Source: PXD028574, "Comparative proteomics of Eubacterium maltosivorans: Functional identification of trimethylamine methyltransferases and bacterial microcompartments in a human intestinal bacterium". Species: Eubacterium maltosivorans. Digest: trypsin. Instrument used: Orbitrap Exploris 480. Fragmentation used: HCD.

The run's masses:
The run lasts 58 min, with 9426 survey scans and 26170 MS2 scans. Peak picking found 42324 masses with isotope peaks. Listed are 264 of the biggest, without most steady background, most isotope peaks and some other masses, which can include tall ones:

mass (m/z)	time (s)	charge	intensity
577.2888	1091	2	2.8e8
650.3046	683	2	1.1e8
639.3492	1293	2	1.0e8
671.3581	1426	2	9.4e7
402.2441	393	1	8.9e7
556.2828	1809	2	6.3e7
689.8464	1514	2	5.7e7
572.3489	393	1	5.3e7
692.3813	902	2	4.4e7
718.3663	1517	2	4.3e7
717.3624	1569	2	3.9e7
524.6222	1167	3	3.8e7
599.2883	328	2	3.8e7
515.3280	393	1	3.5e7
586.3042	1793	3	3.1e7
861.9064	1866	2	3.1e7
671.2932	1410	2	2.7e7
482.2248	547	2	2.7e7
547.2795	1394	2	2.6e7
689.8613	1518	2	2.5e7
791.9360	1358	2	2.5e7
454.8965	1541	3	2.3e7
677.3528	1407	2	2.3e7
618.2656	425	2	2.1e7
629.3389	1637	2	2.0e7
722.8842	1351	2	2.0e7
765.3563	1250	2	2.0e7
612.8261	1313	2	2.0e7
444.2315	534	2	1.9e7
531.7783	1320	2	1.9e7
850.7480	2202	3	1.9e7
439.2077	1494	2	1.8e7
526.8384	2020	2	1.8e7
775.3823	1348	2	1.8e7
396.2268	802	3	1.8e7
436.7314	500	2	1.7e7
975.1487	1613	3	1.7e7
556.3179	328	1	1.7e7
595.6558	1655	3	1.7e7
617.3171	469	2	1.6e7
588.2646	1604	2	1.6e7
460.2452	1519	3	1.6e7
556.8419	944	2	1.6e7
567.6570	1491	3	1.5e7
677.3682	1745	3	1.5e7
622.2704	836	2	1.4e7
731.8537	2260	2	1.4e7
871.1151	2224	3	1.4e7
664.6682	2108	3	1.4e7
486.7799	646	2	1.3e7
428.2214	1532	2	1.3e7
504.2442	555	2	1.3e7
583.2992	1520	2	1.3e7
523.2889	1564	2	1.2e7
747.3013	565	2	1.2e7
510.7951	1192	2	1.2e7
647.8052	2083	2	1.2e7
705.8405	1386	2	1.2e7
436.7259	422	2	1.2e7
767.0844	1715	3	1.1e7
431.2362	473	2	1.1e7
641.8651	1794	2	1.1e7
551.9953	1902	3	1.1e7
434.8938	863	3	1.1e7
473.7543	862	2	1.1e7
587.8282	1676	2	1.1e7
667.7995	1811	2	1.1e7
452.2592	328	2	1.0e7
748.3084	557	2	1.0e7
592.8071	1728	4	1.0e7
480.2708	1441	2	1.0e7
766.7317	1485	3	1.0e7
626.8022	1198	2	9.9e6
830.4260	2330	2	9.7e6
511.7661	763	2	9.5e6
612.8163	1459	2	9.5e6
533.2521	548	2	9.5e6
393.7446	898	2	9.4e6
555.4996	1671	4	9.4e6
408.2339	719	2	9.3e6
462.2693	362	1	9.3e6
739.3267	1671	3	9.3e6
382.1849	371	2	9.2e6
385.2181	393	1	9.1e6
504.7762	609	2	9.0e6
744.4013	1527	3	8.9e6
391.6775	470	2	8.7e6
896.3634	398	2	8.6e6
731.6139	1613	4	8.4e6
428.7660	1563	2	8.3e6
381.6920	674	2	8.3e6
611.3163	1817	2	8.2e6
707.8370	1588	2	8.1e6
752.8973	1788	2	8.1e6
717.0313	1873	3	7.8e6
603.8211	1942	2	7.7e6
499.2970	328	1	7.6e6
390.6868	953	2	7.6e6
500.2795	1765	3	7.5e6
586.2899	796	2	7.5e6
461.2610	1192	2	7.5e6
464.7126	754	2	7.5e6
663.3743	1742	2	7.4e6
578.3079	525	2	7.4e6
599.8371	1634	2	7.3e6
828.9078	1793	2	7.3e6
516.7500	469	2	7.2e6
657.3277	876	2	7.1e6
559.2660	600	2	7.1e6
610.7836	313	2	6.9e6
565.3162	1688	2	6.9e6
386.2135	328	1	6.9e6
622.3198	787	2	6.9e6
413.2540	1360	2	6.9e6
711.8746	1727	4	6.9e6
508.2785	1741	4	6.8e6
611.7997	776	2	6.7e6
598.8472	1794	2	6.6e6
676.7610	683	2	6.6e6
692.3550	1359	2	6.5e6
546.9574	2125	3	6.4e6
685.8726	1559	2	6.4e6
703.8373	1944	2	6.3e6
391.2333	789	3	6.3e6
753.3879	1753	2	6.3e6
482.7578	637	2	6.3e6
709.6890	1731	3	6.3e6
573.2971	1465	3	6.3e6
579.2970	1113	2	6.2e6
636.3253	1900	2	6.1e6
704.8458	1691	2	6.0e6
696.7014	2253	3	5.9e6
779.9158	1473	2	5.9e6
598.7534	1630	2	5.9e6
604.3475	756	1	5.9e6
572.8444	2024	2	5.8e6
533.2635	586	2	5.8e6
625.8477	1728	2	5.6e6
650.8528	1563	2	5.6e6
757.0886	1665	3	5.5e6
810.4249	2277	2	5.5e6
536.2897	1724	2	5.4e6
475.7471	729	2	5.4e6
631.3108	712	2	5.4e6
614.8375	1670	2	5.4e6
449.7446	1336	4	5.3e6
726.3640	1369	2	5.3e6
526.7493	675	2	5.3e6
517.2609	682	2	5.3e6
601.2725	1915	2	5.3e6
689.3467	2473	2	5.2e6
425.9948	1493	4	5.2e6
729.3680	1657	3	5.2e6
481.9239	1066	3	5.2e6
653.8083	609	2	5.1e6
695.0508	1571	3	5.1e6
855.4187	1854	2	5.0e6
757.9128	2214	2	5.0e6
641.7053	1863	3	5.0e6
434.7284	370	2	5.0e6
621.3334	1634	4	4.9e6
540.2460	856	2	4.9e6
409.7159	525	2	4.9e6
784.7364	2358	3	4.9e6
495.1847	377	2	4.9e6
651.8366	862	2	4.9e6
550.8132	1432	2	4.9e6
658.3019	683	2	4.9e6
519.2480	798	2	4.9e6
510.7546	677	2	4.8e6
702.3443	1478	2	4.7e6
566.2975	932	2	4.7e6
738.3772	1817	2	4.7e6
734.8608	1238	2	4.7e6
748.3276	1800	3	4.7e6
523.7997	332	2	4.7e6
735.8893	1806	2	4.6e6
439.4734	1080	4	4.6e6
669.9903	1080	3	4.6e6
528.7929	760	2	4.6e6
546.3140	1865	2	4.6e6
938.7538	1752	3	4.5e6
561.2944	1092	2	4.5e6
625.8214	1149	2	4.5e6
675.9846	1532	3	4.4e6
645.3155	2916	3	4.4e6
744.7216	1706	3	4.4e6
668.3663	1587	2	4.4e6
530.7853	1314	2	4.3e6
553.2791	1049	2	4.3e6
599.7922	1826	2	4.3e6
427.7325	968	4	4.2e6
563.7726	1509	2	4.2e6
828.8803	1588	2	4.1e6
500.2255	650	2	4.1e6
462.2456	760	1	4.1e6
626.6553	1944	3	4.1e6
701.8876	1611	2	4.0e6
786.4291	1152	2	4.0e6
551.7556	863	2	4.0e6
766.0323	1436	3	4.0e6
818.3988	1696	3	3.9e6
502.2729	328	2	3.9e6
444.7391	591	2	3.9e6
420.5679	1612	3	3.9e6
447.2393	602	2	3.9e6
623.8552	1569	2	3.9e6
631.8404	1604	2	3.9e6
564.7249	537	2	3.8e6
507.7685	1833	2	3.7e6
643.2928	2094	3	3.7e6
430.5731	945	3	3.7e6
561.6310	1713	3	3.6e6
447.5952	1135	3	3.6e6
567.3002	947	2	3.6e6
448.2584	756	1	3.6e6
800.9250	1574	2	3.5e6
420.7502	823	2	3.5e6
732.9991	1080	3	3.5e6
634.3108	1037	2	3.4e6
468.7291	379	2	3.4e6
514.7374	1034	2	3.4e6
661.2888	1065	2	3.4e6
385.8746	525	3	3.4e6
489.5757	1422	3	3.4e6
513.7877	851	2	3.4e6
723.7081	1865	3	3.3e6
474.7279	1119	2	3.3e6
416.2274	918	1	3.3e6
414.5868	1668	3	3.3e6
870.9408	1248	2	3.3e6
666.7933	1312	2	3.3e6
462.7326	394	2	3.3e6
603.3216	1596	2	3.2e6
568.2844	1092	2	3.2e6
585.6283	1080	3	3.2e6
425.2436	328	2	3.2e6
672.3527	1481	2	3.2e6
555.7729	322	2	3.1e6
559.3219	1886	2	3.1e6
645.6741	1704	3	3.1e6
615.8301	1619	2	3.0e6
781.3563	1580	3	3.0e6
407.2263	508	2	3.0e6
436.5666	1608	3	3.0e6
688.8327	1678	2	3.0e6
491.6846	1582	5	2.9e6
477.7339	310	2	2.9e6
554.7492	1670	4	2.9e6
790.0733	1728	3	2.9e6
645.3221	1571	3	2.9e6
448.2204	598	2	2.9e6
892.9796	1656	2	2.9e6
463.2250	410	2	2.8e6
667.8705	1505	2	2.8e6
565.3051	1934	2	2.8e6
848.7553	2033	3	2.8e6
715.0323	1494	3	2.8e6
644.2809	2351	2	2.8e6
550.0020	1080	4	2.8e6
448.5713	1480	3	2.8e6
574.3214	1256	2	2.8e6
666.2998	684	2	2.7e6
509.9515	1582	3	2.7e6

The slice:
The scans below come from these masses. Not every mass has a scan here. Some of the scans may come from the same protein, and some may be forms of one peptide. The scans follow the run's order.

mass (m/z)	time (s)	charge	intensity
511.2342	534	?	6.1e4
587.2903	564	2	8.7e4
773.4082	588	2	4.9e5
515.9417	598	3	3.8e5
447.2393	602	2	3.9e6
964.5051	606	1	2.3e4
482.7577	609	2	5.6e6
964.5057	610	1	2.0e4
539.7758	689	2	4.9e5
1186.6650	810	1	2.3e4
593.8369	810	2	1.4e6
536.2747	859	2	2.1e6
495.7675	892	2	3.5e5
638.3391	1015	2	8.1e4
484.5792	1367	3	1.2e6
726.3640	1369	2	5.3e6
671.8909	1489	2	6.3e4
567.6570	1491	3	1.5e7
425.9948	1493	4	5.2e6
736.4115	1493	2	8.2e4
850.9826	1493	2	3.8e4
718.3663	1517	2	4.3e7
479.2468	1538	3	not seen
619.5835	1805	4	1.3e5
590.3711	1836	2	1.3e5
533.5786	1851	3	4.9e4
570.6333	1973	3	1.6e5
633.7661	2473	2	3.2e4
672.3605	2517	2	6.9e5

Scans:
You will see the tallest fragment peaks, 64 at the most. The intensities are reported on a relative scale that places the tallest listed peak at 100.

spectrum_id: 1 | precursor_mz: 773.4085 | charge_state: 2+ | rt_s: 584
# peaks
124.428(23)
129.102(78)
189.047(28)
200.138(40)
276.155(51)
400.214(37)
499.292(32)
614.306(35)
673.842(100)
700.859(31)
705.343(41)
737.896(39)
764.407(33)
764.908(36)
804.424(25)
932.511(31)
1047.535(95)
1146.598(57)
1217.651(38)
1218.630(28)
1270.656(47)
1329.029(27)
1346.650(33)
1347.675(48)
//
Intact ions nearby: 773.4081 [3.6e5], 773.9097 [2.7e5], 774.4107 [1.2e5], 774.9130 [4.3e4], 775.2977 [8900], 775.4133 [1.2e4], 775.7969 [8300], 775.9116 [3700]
Interpreted peaks: 673.84 (y12 2+) | 1047.54 (y9) | 129.10 (y1-H2O) | 1146.60 (y10) | 276.16 (y2) | 1270.66 (b12) | 705.34 (y6) | 200.14 (b2) | 737.90 (y13 2+) | 1217.65 (y11) | 400.21 (b4) | 764.91 (precursor-NH3 2+) | 614.31 (b6) | 764.41 (precursor-H2O 2+) | 499.29 (b5) | 932.51 (y8) | 804.42 (y7)
Proposed peptides: {"AKEAVDKVNESVEK": "high, 99%"}
Source protein: YtxH domain-containing protein (CPZ25_000155, A0A4P9C3B5)

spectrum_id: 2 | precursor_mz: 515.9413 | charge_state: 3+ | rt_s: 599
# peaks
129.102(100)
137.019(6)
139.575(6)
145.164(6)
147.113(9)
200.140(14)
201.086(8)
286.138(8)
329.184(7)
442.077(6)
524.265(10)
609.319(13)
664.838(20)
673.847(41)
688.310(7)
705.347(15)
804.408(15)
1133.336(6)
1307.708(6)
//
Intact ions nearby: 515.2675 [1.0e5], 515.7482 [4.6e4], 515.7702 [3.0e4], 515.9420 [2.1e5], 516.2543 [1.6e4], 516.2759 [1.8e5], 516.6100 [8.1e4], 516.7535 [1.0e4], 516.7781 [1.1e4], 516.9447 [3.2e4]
Same neutral mass as scan 1, in a different charge state and at about the same time. Shared peaks include that scan's b2, y6, y7 and y12 2+.
Interpreted peaks: 129.10 (y1-H2O) | 673.85 (y12 2+) | 664.84 (y12-H2O 2+) | 804.41 (y7) | 705.35 (y6) | 200.14 (b2) | 609.32 (y11 2+) | 524.27 (y9 2+) | 147.11 (y1) | 286.14 (internal-AVD) | 201.09 (internal-EA) | 688.31 (y6-NH3) | 329.18 (b3)
Proposed peptides: {"AKEAVDKVNESVEK": "fairly high, 90%"}
Source protein: YtxH domain-containing protein (CPZ25_000155, A0A4P9C3B5)

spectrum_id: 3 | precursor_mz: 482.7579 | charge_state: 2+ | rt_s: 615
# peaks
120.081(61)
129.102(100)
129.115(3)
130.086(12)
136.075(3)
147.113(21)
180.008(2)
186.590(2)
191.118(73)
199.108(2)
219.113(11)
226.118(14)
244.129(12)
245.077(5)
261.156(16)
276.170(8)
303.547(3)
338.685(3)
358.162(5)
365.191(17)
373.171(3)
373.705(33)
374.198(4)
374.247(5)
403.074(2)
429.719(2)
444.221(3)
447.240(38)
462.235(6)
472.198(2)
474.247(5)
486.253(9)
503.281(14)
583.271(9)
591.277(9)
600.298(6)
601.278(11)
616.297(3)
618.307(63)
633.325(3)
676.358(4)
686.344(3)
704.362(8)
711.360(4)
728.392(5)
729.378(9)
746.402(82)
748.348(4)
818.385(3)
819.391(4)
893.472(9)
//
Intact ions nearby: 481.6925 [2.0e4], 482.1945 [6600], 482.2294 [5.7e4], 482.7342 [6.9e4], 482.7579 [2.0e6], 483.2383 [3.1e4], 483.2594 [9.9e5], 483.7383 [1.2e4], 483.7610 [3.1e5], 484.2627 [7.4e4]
Interpreted peaks: 129.10 (y1-H2O) | 746.40 (y6) | 191.12 (a2) | 618.31 (y5) | 120.08 (immonium F) | 447.24 (y7 2+) | 373.71 (y6 2+) | 147.11 (y1) | 365.19 (y6-NH3 2+) | 261.16 (y2) | 503.28 (y4) | 244.13 (y2-NH3) | 130.09 (y1-NH3) | 219.11 (b2) | 601.28 (y5-NH3) | 729.38 (y6-NH3) | 486.25 (y4-NH3) | 893.47 (y7) | 591.28 (b5) | 704.36 (b6) | 276.17 (internal-FK) | 462.24 (b4) | 600.30 (y5-H2O) | 245.08 (internal-DE) | 474.25 (precursor-NH3 2+) | 358.16 (internal-DEL) | 728.39 (y6-H2O) | 686.34 (b6-H2O) | 373.17 (internal-KDE) | 444.22 (b4-H2O)
Proposed peptides: {"AFKDELNK": "high, 99%"}
Source protein: HU family DNA-binding protein (CPZ25_009200, A0A4P9C9X5)

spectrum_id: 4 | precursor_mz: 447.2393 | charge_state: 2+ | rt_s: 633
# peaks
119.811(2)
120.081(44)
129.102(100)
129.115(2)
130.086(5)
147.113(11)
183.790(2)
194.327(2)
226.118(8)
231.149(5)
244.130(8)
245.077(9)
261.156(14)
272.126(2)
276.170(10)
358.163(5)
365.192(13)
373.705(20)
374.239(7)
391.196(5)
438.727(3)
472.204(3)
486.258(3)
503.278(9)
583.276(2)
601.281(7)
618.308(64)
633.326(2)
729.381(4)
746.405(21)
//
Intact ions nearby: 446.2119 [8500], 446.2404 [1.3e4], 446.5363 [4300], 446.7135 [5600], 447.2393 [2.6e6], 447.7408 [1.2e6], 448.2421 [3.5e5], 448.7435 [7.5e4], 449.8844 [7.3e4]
Relative to scan 3, this peptide measures about 71.04 Da lighter. The peaks in common include that scan's y1, y2, y4, y5, y6 and y6 2+. Shifted by that mass: scan 3's b4 to 391.20 (b3 here), b6 to 633.33 (b5 here).
Interpreted peaks: 129.10 (y1-H2O) | 618.31 (y5) | 120.08 (immonium F) | 746.41 (y6) | 373.71 (y6 2+) | 261.16 (y2) | 365.19 (y6-NH3 2+) | 147.11 (y1) | 276.17 (b2) | 503.28 (y4) | 245.08 (internal-DE) | 244.13 (y2-NH3) | 601.28 (y5-NH3) | 374.24 (y3) | 130.09 (y1-NH3) | 358.16 (internal-DEL) | 391.20 (b3) | 729.38 (y6-NH3) | 438.73 (precursor-NH3 2+) | 486.26 (y4-NH3) | 472.20 (internal-DELN) | 633.33 (b5)
Proposed peptides: {"FKDELNK": "high, 99%"}
Source protein: HU family DNA-binding protein (CPZ25_009200, A0A4P9C9X5)

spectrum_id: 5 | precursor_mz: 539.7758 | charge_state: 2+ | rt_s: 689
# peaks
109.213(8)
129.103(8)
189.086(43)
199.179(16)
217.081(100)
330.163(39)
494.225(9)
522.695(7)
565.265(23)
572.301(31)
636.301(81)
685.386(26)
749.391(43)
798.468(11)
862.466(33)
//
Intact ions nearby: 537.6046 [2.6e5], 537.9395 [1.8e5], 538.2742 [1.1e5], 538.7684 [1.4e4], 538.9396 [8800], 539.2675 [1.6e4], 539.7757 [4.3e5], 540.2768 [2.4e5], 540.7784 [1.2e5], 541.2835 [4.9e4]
Interpreted peaks: 217.08 (b2) | 636.30 (y6) | 749.39 (y7) | 189.09 (a2) | 330.16 (b3) | 862.47 (y8) | 572.30 (y6-CH4SO) | 685.39 (y7-CH4SO) | 565.27 (y5) | 798.47 (y8-CH4SO) | 494.23 (y4) | 129.10 (y1-H2O)
Proposed peptides: {"SELIAAM[Oxidation]AEK": "high, 99%"}
Source protein: HU family DNA-binding protein (CPZ25_009200, A0A4P9C9X5)

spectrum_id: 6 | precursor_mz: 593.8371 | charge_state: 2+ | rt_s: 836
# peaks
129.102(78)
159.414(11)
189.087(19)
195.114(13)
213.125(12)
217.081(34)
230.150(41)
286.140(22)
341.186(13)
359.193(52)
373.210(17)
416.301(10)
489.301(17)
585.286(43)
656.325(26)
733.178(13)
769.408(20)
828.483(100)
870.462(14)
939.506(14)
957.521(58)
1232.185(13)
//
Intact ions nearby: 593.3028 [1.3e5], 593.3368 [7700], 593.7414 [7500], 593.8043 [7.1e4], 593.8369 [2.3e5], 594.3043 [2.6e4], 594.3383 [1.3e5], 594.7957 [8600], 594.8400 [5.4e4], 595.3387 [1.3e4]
Interpreted peaks: 828.48 (y8) | 129.10 (y1-H2O) | 957.52 (y9) | 359.19 (b3) | 230.15 (b2) | 489.30 (y5) | 939.51 (y9-H2O) | 341.19 (b3-H2O) | 213.13 (b2-NH3)
Proposed peptides: {"TKEPIEIAASK": "fairly high, 90%"}
Source protein: HU family DNA-binding protein (CPZ25_009200, A0A4P9C9X5)
Likely co-fragmented peptide: SEVTLAPDPEK (2+), giving 217.08 (b2) | 373.21 (y3) | 585.29 (y5) | 656.33 (y6) | 769.41 (y7) | 870.46 (y8)

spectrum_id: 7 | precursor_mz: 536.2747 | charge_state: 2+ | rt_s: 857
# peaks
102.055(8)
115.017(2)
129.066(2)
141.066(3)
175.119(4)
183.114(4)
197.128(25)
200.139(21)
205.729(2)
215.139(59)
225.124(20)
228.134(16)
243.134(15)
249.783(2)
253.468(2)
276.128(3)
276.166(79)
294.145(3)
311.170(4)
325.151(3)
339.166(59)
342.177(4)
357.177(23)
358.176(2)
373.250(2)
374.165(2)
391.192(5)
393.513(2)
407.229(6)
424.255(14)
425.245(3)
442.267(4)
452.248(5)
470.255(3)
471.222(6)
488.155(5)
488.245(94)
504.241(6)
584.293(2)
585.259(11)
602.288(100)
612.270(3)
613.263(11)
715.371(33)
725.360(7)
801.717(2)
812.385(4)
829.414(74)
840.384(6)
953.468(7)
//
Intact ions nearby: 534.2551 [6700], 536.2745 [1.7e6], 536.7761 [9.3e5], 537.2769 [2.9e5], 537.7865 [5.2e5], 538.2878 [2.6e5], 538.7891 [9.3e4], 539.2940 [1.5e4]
Interpreted peaks: 602.29 (y5) | 488.25 (y4) | 276.17 (y2) | 829.41 (y7) | 339.17 (b3-H2O) | 215.14 (a2) | 715.37 (y6) | 357.18 (b3) | 200.14 (internal-LN-CO) | 225.12 (b2-H2O) | 228.13 (internal-LN) | 243.13 (b2) | 585.26 (y5-NH3) | 102.06 (a1) | 471.22 (y4-NH3) | 452.25 (b4-H2O) | 391.19 (y3) | 342.18 (internal-NIN) | 812.39 (y7-NH3) | 442.27 (a4) | 175.12 (y1) | 470.26 (b4) | 374.17 (y3-NH3)
Proposed peptides: {"ELNINPDTR": "high, 99%"}
Source protein: Small ribosomal subunit protein uS13 (rpsM, A0A4P9C8H4)

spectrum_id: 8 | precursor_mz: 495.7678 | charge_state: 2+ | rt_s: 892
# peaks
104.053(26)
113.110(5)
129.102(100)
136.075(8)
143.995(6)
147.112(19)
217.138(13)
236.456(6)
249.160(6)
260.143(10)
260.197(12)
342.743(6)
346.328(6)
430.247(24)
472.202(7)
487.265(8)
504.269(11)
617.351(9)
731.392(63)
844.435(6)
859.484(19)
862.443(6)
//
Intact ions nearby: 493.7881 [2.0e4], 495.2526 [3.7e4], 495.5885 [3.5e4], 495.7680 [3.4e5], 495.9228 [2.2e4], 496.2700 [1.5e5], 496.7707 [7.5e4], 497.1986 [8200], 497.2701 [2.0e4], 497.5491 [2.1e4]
Interpreted peaks: 129.10 (y1-H2O) | 731.39 (y6) | 104.05 (immonium M) | 430.25 (y7 2+) | 859.48 (y7) | 147.11 (y1) | 260.20 (y2) | 504.27 (y4) | 260.14 (b2) | 617.35 (y5) | 487.27 (b4) | 472.20 (internal-NLDE) | 844.44 (b7)
Proposed peptides: {"MKNLDELK": "high, 99%"}
Source protein: YtxH domain-containing protein (CPZ25_000155, A0A4P9C3B5)

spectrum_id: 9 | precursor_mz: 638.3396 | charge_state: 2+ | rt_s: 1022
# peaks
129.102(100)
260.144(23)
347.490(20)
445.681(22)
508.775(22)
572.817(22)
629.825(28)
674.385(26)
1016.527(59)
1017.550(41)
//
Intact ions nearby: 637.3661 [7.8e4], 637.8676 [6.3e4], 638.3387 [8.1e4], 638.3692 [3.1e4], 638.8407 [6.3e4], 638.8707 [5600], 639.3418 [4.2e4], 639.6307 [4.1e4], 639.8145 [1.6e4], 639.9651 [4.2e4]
Compared with scan 8, the neutral mass is about 285.14 Da heavier. Recurring here: scan 8's b2. Moved by the same mass, divided by the ion's charge: scan 8's y6 to 1016.53 (y8 here), y7 2+ to 572.82 (y9 2+ here).
Interpreted peaks: 1016.53 (y8) | 629.83 (precursor-NH3 2+) | 674.39 (y5) | 260.14 (b2) | 572.82 (y9 2+) | 508.78 (y8 2+)
Proposed peptides: {"MKNLDELKER": "fairly high, 90%"}
Source protein: YtxH domain-containing protein (CPZ25_000155, A0A4P9C3B5)

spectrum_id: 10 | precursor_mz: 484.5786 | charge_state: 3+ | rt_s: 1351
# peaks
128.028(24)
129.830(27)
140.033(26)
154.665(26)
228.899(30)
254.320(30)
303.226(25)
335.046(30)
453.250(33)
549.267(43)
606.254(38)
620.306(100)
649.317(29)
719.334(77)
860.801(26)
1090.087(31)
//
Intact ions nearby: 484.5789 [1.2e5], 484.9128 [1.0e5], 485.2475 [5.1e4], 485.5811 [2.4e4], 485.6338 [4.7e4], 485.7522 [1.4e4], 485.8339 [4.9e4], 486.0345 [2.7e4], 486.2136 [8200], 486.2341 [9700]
Interpreted peaks: 620.31 (y6) | 719.33 (b6) | 549.27 (y5) | 606.25 (b5)
Proposed peptides: {"M[Oxidation]NKSELIAAMAEK": "fairly high, 90%"}
Source protein: HU family DNA-binding protein (CPZ25_009200, A0A4P9C9X5)

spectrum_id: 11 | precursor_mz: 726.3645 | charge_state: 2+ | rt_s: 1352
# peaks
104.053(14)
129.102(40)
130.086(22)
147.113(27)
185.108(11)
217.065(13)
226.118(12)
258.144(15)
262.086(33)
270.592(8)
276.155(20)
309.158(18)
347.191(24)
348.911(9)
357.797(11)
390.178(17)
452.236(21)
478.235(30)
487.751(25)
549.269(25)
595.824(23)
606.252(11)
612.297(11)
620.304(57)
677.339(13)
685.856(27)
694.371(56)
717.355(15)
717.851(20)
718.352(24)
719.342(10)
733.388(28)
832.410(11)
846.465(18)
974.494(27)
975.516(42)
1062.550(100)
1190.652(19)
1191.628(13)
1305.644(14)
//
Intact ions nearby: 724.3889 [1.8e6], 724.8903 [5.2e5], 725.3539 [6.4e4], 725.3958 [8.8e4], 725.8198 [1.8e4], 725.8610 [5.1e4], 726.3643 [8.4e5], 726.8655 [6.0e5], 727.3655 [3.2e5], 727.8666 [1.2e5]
Same neutral mass as scan 10, at another charge and at about the same time. The peaks in common include that scan's b5, b6, y5 and y6.
Interpreted peaks: 1062.55 (y10) | 620.30 (y6) | 975.52 (y9) | 129.10 (y1-H2O) | 262.09 (b2) | 478.24 (y4) | 733.39 (y7) | 974.49 (b9) | 147.11 (y1) | 487.75 (b9 2+) | 549.27 (y5) | 347.19 (y3) | 718.35 (precursor-NH3 2+ isotope) | 595.82 (y11 2+) | 130.09 (y1-NH3) | 452.24 (b8 2+) | 717.85 (precursor-NH3 2+) | 276.16 (y2) | 1190.65 (y11) | 846.47 (y8) | 390.18 (b3) | 717.36 (precursor-H2O 2+) | 258.14 (y2-H2O) | 104.05 (immonium M) | 832.41 (b7) | 606.25 (b5) | 719.34 (b6)
Proposed peptides: {"M[Oxidation]NKSELIAAMAEK": "high, 99%"}
Source protein: HU family DNA-binding protein (CPZ25_009200, A0A4P9C9X5)

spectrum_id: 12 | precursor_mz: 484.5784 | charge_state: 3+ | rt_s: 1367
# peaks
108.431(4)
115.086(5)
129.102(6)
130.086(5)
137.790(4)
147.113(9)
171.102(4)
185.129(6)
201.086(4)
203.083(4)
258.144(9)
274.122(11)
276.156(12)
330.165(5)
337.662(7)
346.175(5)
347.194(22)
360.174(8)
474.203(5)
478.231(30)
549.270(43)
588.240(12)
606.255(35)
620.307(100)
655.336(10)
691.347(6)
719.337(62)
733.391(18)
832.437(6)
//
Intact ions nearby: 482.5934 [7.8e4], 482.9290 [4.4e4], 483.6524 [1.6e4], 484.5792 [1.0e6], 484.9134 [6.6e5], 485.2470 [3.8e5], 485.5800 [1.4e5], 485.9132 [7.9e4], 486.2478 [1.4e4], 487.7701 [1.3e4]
The same precursor as scan 10 and at about the same time. Shared peaks include scan 10's b5, b6, y5 and y6.
Interpreted peaks: 620.31 (y6) | 719.34 (b6) | 549.27 (y5) | 606.26 (b5) | 478.23 (y4) | 347.19 (y3) | 733.39 (y7) | 276.16 (y2) | 588.24 (b5-H2O) | 274.12 (internal-AAM) | 655.34 (b6-CH4SO) | 258.14 (y2-H2O) | 147.11 (y1) | 360.17 (b6 2+) | 691.35 (a6) | 185.13 (internal-IA) | 129.10 (y1-H2O) | 330.17 (y3-NH3) | 130.09 (y1-NH3) | 201.09 (internal-AE) | 203.08 (internal-AM)
Proposed peptides: {"M[Oxidation]NKSELIAAMAEK": "high, 99%"}
Source protein: HU family DNA-binding protein (CPZ25_009200, A0A4P9C9X5)

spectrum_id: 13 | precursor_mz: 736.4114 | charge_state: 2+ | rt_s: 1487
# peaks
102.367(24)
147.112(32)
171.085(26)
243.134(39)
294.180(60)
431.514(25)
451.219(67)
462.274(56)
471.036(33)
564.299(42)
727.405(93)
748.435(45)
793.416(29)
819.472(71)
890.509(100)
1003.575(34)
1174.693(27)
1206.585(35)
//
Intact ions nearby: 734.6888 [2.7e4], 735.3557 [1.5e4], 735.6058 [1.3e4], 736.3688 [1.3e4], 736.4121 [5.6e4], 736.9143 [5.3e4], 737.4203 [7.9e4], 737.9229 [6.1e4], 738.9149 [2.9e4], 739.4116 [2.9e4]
Interpreted peaks: 890.51 (y9) | 727.41 (precursor-H2O 2+) | 819.47 (y8) | 451.22 (b4-H2O) | 294.18 (y2) | 462.27 (y4) | 748.44 (y7) | 564.30 (b5-H2O) | 243.13 (internal-IE) | 147.11 (y1) | 793.42 (b8-H2O)
Proposed peptides: {"EPIEIAASKAPAFK": "high, 98%"}
Source protein: HU family DNA-binding protein (CPZ25_009200, A0A4P9C9X5)

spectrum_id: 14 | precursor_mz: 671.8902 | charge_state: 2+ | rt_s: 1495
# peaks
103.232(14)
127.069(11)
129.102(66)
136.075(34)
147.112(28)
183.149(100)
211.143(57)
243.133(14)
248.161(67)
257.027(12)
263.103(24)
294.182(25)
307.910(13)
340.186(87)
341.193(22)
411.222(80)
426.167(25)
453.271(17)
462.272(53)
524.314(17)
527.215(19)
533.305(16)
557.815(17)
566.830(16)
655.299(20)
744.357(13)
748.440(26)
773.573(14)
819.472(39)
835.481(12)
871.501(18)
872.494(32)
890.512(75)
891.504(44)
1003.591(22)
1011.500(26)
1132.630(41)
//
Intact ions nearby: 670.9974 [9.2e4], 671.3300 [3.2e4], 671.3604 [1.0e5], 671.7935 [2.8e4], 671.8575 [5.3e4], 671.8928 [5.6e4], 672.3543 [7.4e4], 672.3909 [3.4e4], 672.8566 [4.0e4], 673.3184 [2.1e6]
Against scan 13, this peptide measures about 129.04 Da lighter. Recurring here: that scan's y1, y2, y4, y7, y8 and y9.
Interpreted peaks: 183.15 (a2) | 340.19 (b3) | 890.51 (y9) | 129.10 (y1-H2O) | 211.14 (b2) | 462.27 (y4) | 1132.63 (y11) | 819.47 (y8) | 872.49 (y9-H2O) | 147.11 (y1) | 748.44 (y7) | 294.18 (y2) | 1003.59 (y10) | 557.82 (y11-H2O 2+) | 524.31 (b5) | 453.27 (b4) | 533.31 (y5) | 566.83 (y11 2+) | 243.13 (internal-IE)
Proposed peptides: {"PIEIAASKAPAFK": "high, 99%"}
Source protein: HU family DNA-binding protein (CPZ25_009200, A0A4P9C9X5)

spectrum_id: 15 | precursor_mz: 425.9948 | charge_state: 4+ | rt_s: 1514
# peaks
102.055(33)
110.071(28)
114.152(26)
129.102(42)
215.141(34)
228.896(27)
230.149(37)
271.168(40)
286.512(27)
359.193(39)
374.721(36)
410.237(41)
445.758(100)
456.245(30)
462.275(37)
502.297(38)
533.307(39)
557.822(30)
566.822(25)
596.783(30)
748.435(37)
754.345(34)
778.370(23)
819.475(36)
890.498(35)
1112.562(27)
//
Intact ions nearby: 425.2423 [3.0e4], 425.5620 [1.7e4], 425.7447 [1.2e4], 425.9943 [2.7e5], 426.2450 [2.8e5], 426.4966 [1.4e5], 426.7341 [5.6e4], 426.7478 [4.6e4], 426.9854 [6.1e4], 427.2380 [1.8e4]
Relative to scan 13, the neutral mass is about 229.14 Da heavier. Shared peaks include that scan's y4, y7, y8 and y9.
Interpreted peaks: 445.76 (y9 2+) | 129.10 (y1-H2O) | 410.24 (y8 2+) | 359.19 (b3) | 533.31 (y5) | 502.30 (y10 2+) | 462.28 (y4) | 230.15 (b2) | 748.44 (y7) | 374.72 (y7 2+) | 819.48 (y8) | 890.50 (y9) | 102.06 (immonium E) | 456.25 (b4) | 557.82 (y11-H2O 2+) | 566.82 (y11 2+)
Proposed peptides: {"TKEPIEIAASKAPAFK": "high, 99%"}
Source protein: HU family DNA-binding protein (CPZ25_009200, A0A4P9C9X5)

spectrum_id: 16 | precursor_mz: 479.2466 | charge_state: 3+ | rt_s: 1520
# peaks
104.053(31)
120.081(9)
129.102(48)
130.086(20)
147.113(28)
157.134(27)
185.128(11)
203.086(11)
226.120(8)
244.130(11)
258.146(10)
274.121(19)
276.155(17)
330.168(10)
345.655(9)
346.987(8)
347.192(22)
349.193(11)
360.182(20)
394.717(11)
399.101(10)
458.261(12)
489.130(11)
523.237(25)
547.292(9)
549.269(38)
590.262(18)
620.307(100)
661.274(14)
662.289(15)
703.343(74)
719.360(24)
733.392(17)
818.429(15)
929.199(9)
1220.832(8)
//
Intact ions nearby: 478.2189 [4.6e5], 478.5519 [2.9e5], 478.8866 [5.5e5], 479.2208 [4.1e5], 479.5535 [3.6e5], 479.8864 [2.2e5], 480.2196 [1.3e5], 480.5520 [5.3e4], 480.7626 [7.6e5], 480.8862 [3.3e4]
Against scan 12, the neutral mass is about 16.00 Da lighter. Shared peaks include scan 12's y1, y2, y3, y5, y6 and y7. Moved by the same mass: that scan's b5 to 590.26, b6 to 703.34.
Interpreted peaks: 620.31 (y6) | 703.34 (b6) | 129.10 (y1-H2O) | 549.27 (y5) | 104.05 (immonium M) | 147.11 (y1) | 157.13 (internal-IA-CO) | 347.19 (y3) | 130.09 (y1-NH3) | 274.12 (internal-AAM) | 590.26 (b5) | 276.16 (y2) | 733.39 (y7) | 458.26 (internal-KSEL) | 185.13 (internal-IA) | 203.09 (internal-AM) | 330.17 (y3-NH3) | 258.15 (y2-H2O)
Proposed peptides: {"MNKSELIAAMAEK": "high, 99%"}
Source protein: HU family DNA-binding protein (CPZ25_009200, A0A4P9C9X5)

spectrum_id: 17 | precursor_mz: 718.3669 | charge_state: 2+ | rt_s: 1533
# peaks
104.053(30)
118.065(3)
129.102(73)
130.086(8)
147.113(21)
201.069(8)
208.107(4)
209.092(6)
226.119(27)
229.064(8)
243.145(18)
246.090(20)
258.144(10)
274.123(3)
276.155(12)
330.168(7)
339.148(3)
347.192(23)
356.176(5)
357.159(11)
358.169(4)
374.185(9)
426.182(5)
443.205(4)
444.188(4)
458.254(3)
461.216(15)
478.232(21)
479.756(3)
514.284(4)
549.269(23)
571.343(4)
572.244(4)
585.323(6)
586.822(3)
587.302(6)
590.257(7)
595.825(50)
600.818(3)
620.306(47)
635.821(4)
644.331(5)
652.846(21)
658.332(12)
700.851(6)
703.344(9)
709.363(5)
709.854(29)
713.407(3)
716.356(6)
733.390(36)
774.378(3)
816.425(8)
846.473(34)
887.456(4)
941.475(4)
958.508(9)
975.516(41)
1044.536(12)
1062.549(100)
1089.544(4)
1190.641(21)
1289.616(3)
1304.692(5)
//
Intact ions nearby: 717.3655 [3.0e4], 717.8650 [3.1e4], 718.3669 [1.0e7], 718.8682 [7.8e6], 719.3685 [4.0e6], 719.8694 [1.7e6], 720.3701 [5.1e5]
The same neutral mass as scan 16, in a different charge state and at about the same time. Recurring here: that scan's b5, b6, y1, y2, y3, y5, y6 and y7.
Interpreted peaks: 1062.55 (y10) | 129.10 (y1-H2O) | 595.83 (y11 2+) | 620.31 (y6) | 975.52 (y9) | 733.39 (y7) | 846.47 (y8) | 104.05 (immonium M) | 709.85 (precursor-NH3 2+) | 549.27 (y5) | 347.19 (y3) | 1190.64 (y11) | 478.23 (y4) | 147.11 (y1) | 652.85 (y12 2+) | 246.09 (b2) | 243.15 (internal-NK) | 461.22 (b4) | 276.16 (y2) | 1044.54 (y10-H2O) | 357.16 (b3-NH3) | 258.14 (y2-H2O) | 703.34 (b6) | 374.19 (b3) | 958.51 (b9) | 130.09 (y1-NH3) | 229.06 (b2-NH3) | 816.43 (b7) | 330.17 (y3-NH3) | 590.26 (b5) | 644.33 (y12-NH3 2+) | 709.36 (precursor-H2O 2+) | 1304.69 (y12) | 356.18 (b3-H2O) | 941.48 (b9-NH3) | 887.46 (b8) | 443.21 (b4-H2O) | 1089.54 (b10) | 572.24 (b5-H2O) | 444.19 (b4-NH3) | 586.82 (y11-H2O 2+) | 274.12 (internal-AAM) | 1289.62 (b12) | 479.76 (b9 2+)
Proposed peptides: {"MNKSELIAAMAEK": "high, 99%"}
Source protein: HU family DNA-binding protein (CPZ25_009200, A0A4P9C9X5)

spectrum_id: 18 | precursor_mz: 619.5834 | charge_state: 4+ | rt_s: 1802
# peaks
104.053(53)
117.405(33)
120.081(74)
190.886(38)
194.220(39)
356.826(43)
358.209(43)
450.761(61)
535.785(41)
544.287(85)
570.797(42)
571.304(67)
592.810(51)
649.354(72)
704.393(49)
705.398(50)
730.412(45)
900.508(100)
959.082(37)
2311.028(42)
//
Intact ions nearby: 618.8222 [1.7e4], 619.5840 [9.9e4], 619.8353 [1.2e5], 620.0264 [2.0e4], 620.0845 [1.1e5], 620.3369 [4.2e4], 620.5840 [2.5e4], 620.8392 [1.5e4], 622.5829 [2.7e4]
Interpreted peaks: 900.51 (y9) | 544.29 (b10 2+) | 120.08 (immonium F) | 649.35 (b12 2+) | 450.76 (y9 2+) | 104.05 (immonium M) | 592.81 (b11 2+) | 704.39 (y7)
Proposed peptides: {"IHTNHGVINTPIFMPVGTQATVK": "low, 60%"}
Source protein: Queuine tRNA-ribosyltransferase (tgt, A0A4P9CC77), if the peptide is right

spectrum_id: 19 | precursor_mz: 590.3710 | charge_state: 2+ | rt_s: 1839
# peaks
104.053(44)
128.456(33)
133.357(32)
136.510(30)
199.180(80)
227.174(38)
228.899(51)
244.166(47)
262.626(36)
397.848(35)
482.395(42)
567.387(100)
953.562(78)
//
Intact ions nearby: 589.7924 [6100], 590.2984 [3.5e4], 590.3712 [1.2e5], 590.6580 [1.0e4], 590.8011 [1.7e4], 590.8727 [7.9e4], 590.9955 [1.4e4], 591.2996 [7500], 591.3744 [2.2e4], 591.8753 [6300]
Interpreted peaks: 567.39 (y5) | 199.18 (a2) | 953.56 (y9) | 244.17 (y2) | 227.17 (b2)
Proposed peptides: {"ILDATVPLLPK": "fairly high, 90%"}
Source protein: Queuine tRNA-ribosyltransferase (tgt, A0A4P9CC77)

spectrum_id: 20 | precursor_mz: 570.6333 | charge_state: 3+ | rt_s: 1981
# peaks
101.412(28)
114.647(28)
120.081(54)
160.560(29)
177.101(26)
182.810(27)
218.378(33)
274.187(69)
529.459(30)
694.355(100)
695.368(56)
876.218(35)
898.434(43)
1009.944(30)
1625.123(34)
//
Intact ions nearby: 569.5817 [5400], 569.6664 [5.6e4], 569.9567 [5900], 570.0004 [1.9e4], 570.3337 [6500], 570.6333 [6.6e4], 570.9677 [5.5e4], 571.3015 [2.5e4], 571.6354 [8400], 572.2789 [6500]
Interpreted peaks: 694.36 (y6) | 274.19 (y2) | 695.37 (b7-H2O) | 120.08 (immonium F) | 898.43 (y8)
Proposed peptides: {"EGDKVALVGFGTFDVR": "low, 60%"}
Source protein: HU family DNA-binding protein (CPZ25_009200, A0A4P9C9X5), if the peptide is right

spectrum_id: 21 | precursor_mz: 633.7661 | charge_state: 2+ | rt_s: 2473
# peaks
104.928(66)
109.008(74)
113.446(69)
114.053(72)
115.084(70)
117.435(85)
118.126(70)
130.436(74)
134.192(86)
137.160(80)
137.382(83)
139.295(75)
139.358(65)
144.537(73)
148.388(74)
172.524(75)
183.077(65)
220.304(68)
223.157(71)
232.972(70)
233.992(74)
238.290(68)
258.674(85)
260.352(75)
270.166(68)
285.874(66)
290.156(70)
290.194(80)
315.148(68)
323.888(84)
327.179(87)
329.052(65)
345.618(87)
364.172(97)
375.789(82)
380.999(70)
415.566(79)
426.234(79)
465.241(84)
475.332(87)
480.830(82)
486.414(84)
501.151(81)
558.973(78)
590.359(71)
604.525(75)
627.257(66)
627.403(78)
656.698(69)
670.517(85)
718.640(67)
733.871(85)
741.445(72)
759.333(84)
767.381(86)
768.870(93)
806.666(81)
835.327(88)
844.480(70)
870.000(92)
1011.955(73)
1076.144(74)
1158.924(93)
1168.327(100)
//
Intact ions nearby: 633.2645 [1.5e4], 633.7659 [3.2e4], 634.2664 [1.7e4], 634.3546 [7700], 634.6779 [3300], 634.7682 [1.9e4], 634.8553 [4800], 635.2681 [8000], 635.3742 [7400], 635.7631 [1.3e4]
Interpreted peaks: no assignments
Proposed peptides: unassigned

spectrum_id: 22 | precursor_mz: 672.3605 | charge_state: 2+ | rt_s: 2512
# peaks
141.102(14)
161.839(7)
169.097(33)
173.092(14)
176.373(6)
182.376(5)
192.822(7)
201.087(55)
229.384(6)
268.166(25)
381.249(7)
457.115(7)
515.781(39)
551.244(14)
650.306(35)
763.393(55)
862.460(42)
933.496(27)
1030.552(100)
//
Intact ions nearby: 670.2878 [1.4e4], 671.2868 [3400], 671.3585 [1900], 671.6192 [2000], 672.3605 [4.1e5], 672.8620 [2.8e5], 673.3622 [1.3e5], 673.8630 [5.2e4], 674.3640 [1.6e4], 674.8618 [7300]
Interpreted peaks: 1030.55 (y9) | 763.39 (y6) | 201.09 (b2) | 862.46 (y7) | 515.78 (y9 2+) | 650.31 (y5) | 169.10 (internal-PA) | 933.50 (y8) | 268.17 (internal-PAV) | 173.09 (a2) | 141.10 (internal-PA-CO) | 551.24 (y4) | 381.25 (internal-LPAV)
Proposed peptides: {"AELPAVIVNMMR": "high, 99%"}
Source protein: 3-methyl-2-oxobutanoate dehydrogenase subunit VorB (CPZ25_019420, A0A4P9CEP2)

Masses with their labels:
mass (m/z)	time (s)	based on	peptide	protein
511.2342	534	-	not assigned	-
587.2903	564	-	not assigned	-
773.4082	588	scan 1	AKEAVDKVNESVEK	YtxH domain-containing protein (A0A4P9C3B5)
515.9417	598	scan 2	AKEAVDKVNESVEK	YtxH domain-containing protein (A0A4P9C3B5)
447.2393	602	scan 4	FKDELNK	HU family DNA-binding protein (A0A4P9C9X5)
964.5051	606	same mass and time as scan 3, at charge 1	AFKDELNK	HU family DNA-binding protein (A0A4P9C9X5)
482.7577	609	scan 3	AFKDELNK	HU family DNA-binding protein (A0A4P9C9X5)
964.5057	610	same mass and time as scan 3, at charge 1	AFKDELNK	HU family DNA-binding protein (A0A4P9C9X5)
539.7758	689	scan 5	SELIAAM[Oxidation]AEK	HU family DNA-binding protein (A0A4P9C9X5)
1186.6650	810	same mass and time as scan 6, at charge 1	TKEPIEIAASK	HU family DNA-binding protein (A0A4P9C9X5)
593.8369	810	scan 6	TKEPIEIAASK	HU family DNA-binding protein (A0A4P9C9X5)
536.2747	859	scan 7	ELNINPDTR	rpsM
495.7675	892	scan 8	MKNLDELK	YtxH domain-containing protein (A0A4P9C3B5)
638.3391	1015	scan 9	MKNLDELKER	YtxH domain-containing protein (A0A4P9C3B5)
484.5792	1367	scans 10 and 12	M[Oxidation]NKSELIAAMAEK	HU family DNA-binding protein (A0A4P9C9X5)
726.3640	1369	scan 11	M[Oxidation]NKSELIAAMAEK	HU family DNA-binding protein (A0A4P9C9X5)
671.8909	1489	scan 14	PIEIAASKAPAFK	HU family DNA-binding protein (A0A4P9C9X5)
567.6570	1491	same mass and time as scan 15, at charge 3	TKEPIEIAASKAPAFK	HU family DNA-binding protein (A0A4P9C9X5)
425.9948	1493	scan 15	TKEPIEIAASKAPAFK	HU family DNA-binding protein (A0A4P9C9X5)
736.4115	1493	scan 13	EPIEIAASKAPAFK	HU family DNA-binding protein (A0A4P9C9X5)
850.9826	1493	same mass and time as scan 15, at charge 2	TKEPIEIAASKAPAFK	HU family DNA-binding protein (A0A4P9C9X5)
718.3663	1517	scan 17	MNKSELIAAMAEK	HU family DNA-binding protein (A0A4P9C9X5)
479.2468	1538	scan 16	MNKSELIAAMAEK	HU family DNA-binding protein (A0A4P9C9X5)
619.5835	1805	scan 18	IHTNHGVINTPIFMPVGTQATVK (uncertain)	tgt, if the peptide is right
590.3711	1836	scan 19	ILDATVPLLPK	tgt
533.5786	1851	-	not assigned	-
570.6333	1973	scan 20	EGDKVALVGFGTFDVR (uncertain)	HU family DNA-binding protein (A0A4P9C9X5), if the peptide is right
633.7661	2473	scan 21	not assigned	-
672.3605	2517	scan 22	AELPAVIVNMMR	3-methyl-2-oxobutanoate dehydrogenase subunit VorB (A0A4P9CEP2)

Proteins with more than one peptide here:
- Scans 1, 2, 8 and 9: 3 peptides of YtxH domain-containing protein (CPZ25_000155, A0A4P9C3B5). These scans cover residues 1-10 and 22-35 of its 119 residues.
- Scans 3, 4, 5, 6, 10, 11, 12, 13, 14, 15, 16 and 17: 8 peptides of HU family DNA-binding protein (CPZ25_009200, A0A4P9C9X5). These scans cover residues 1-13, 65-80 and 84-91 of its 91 residues. Scan 20 may belong here too.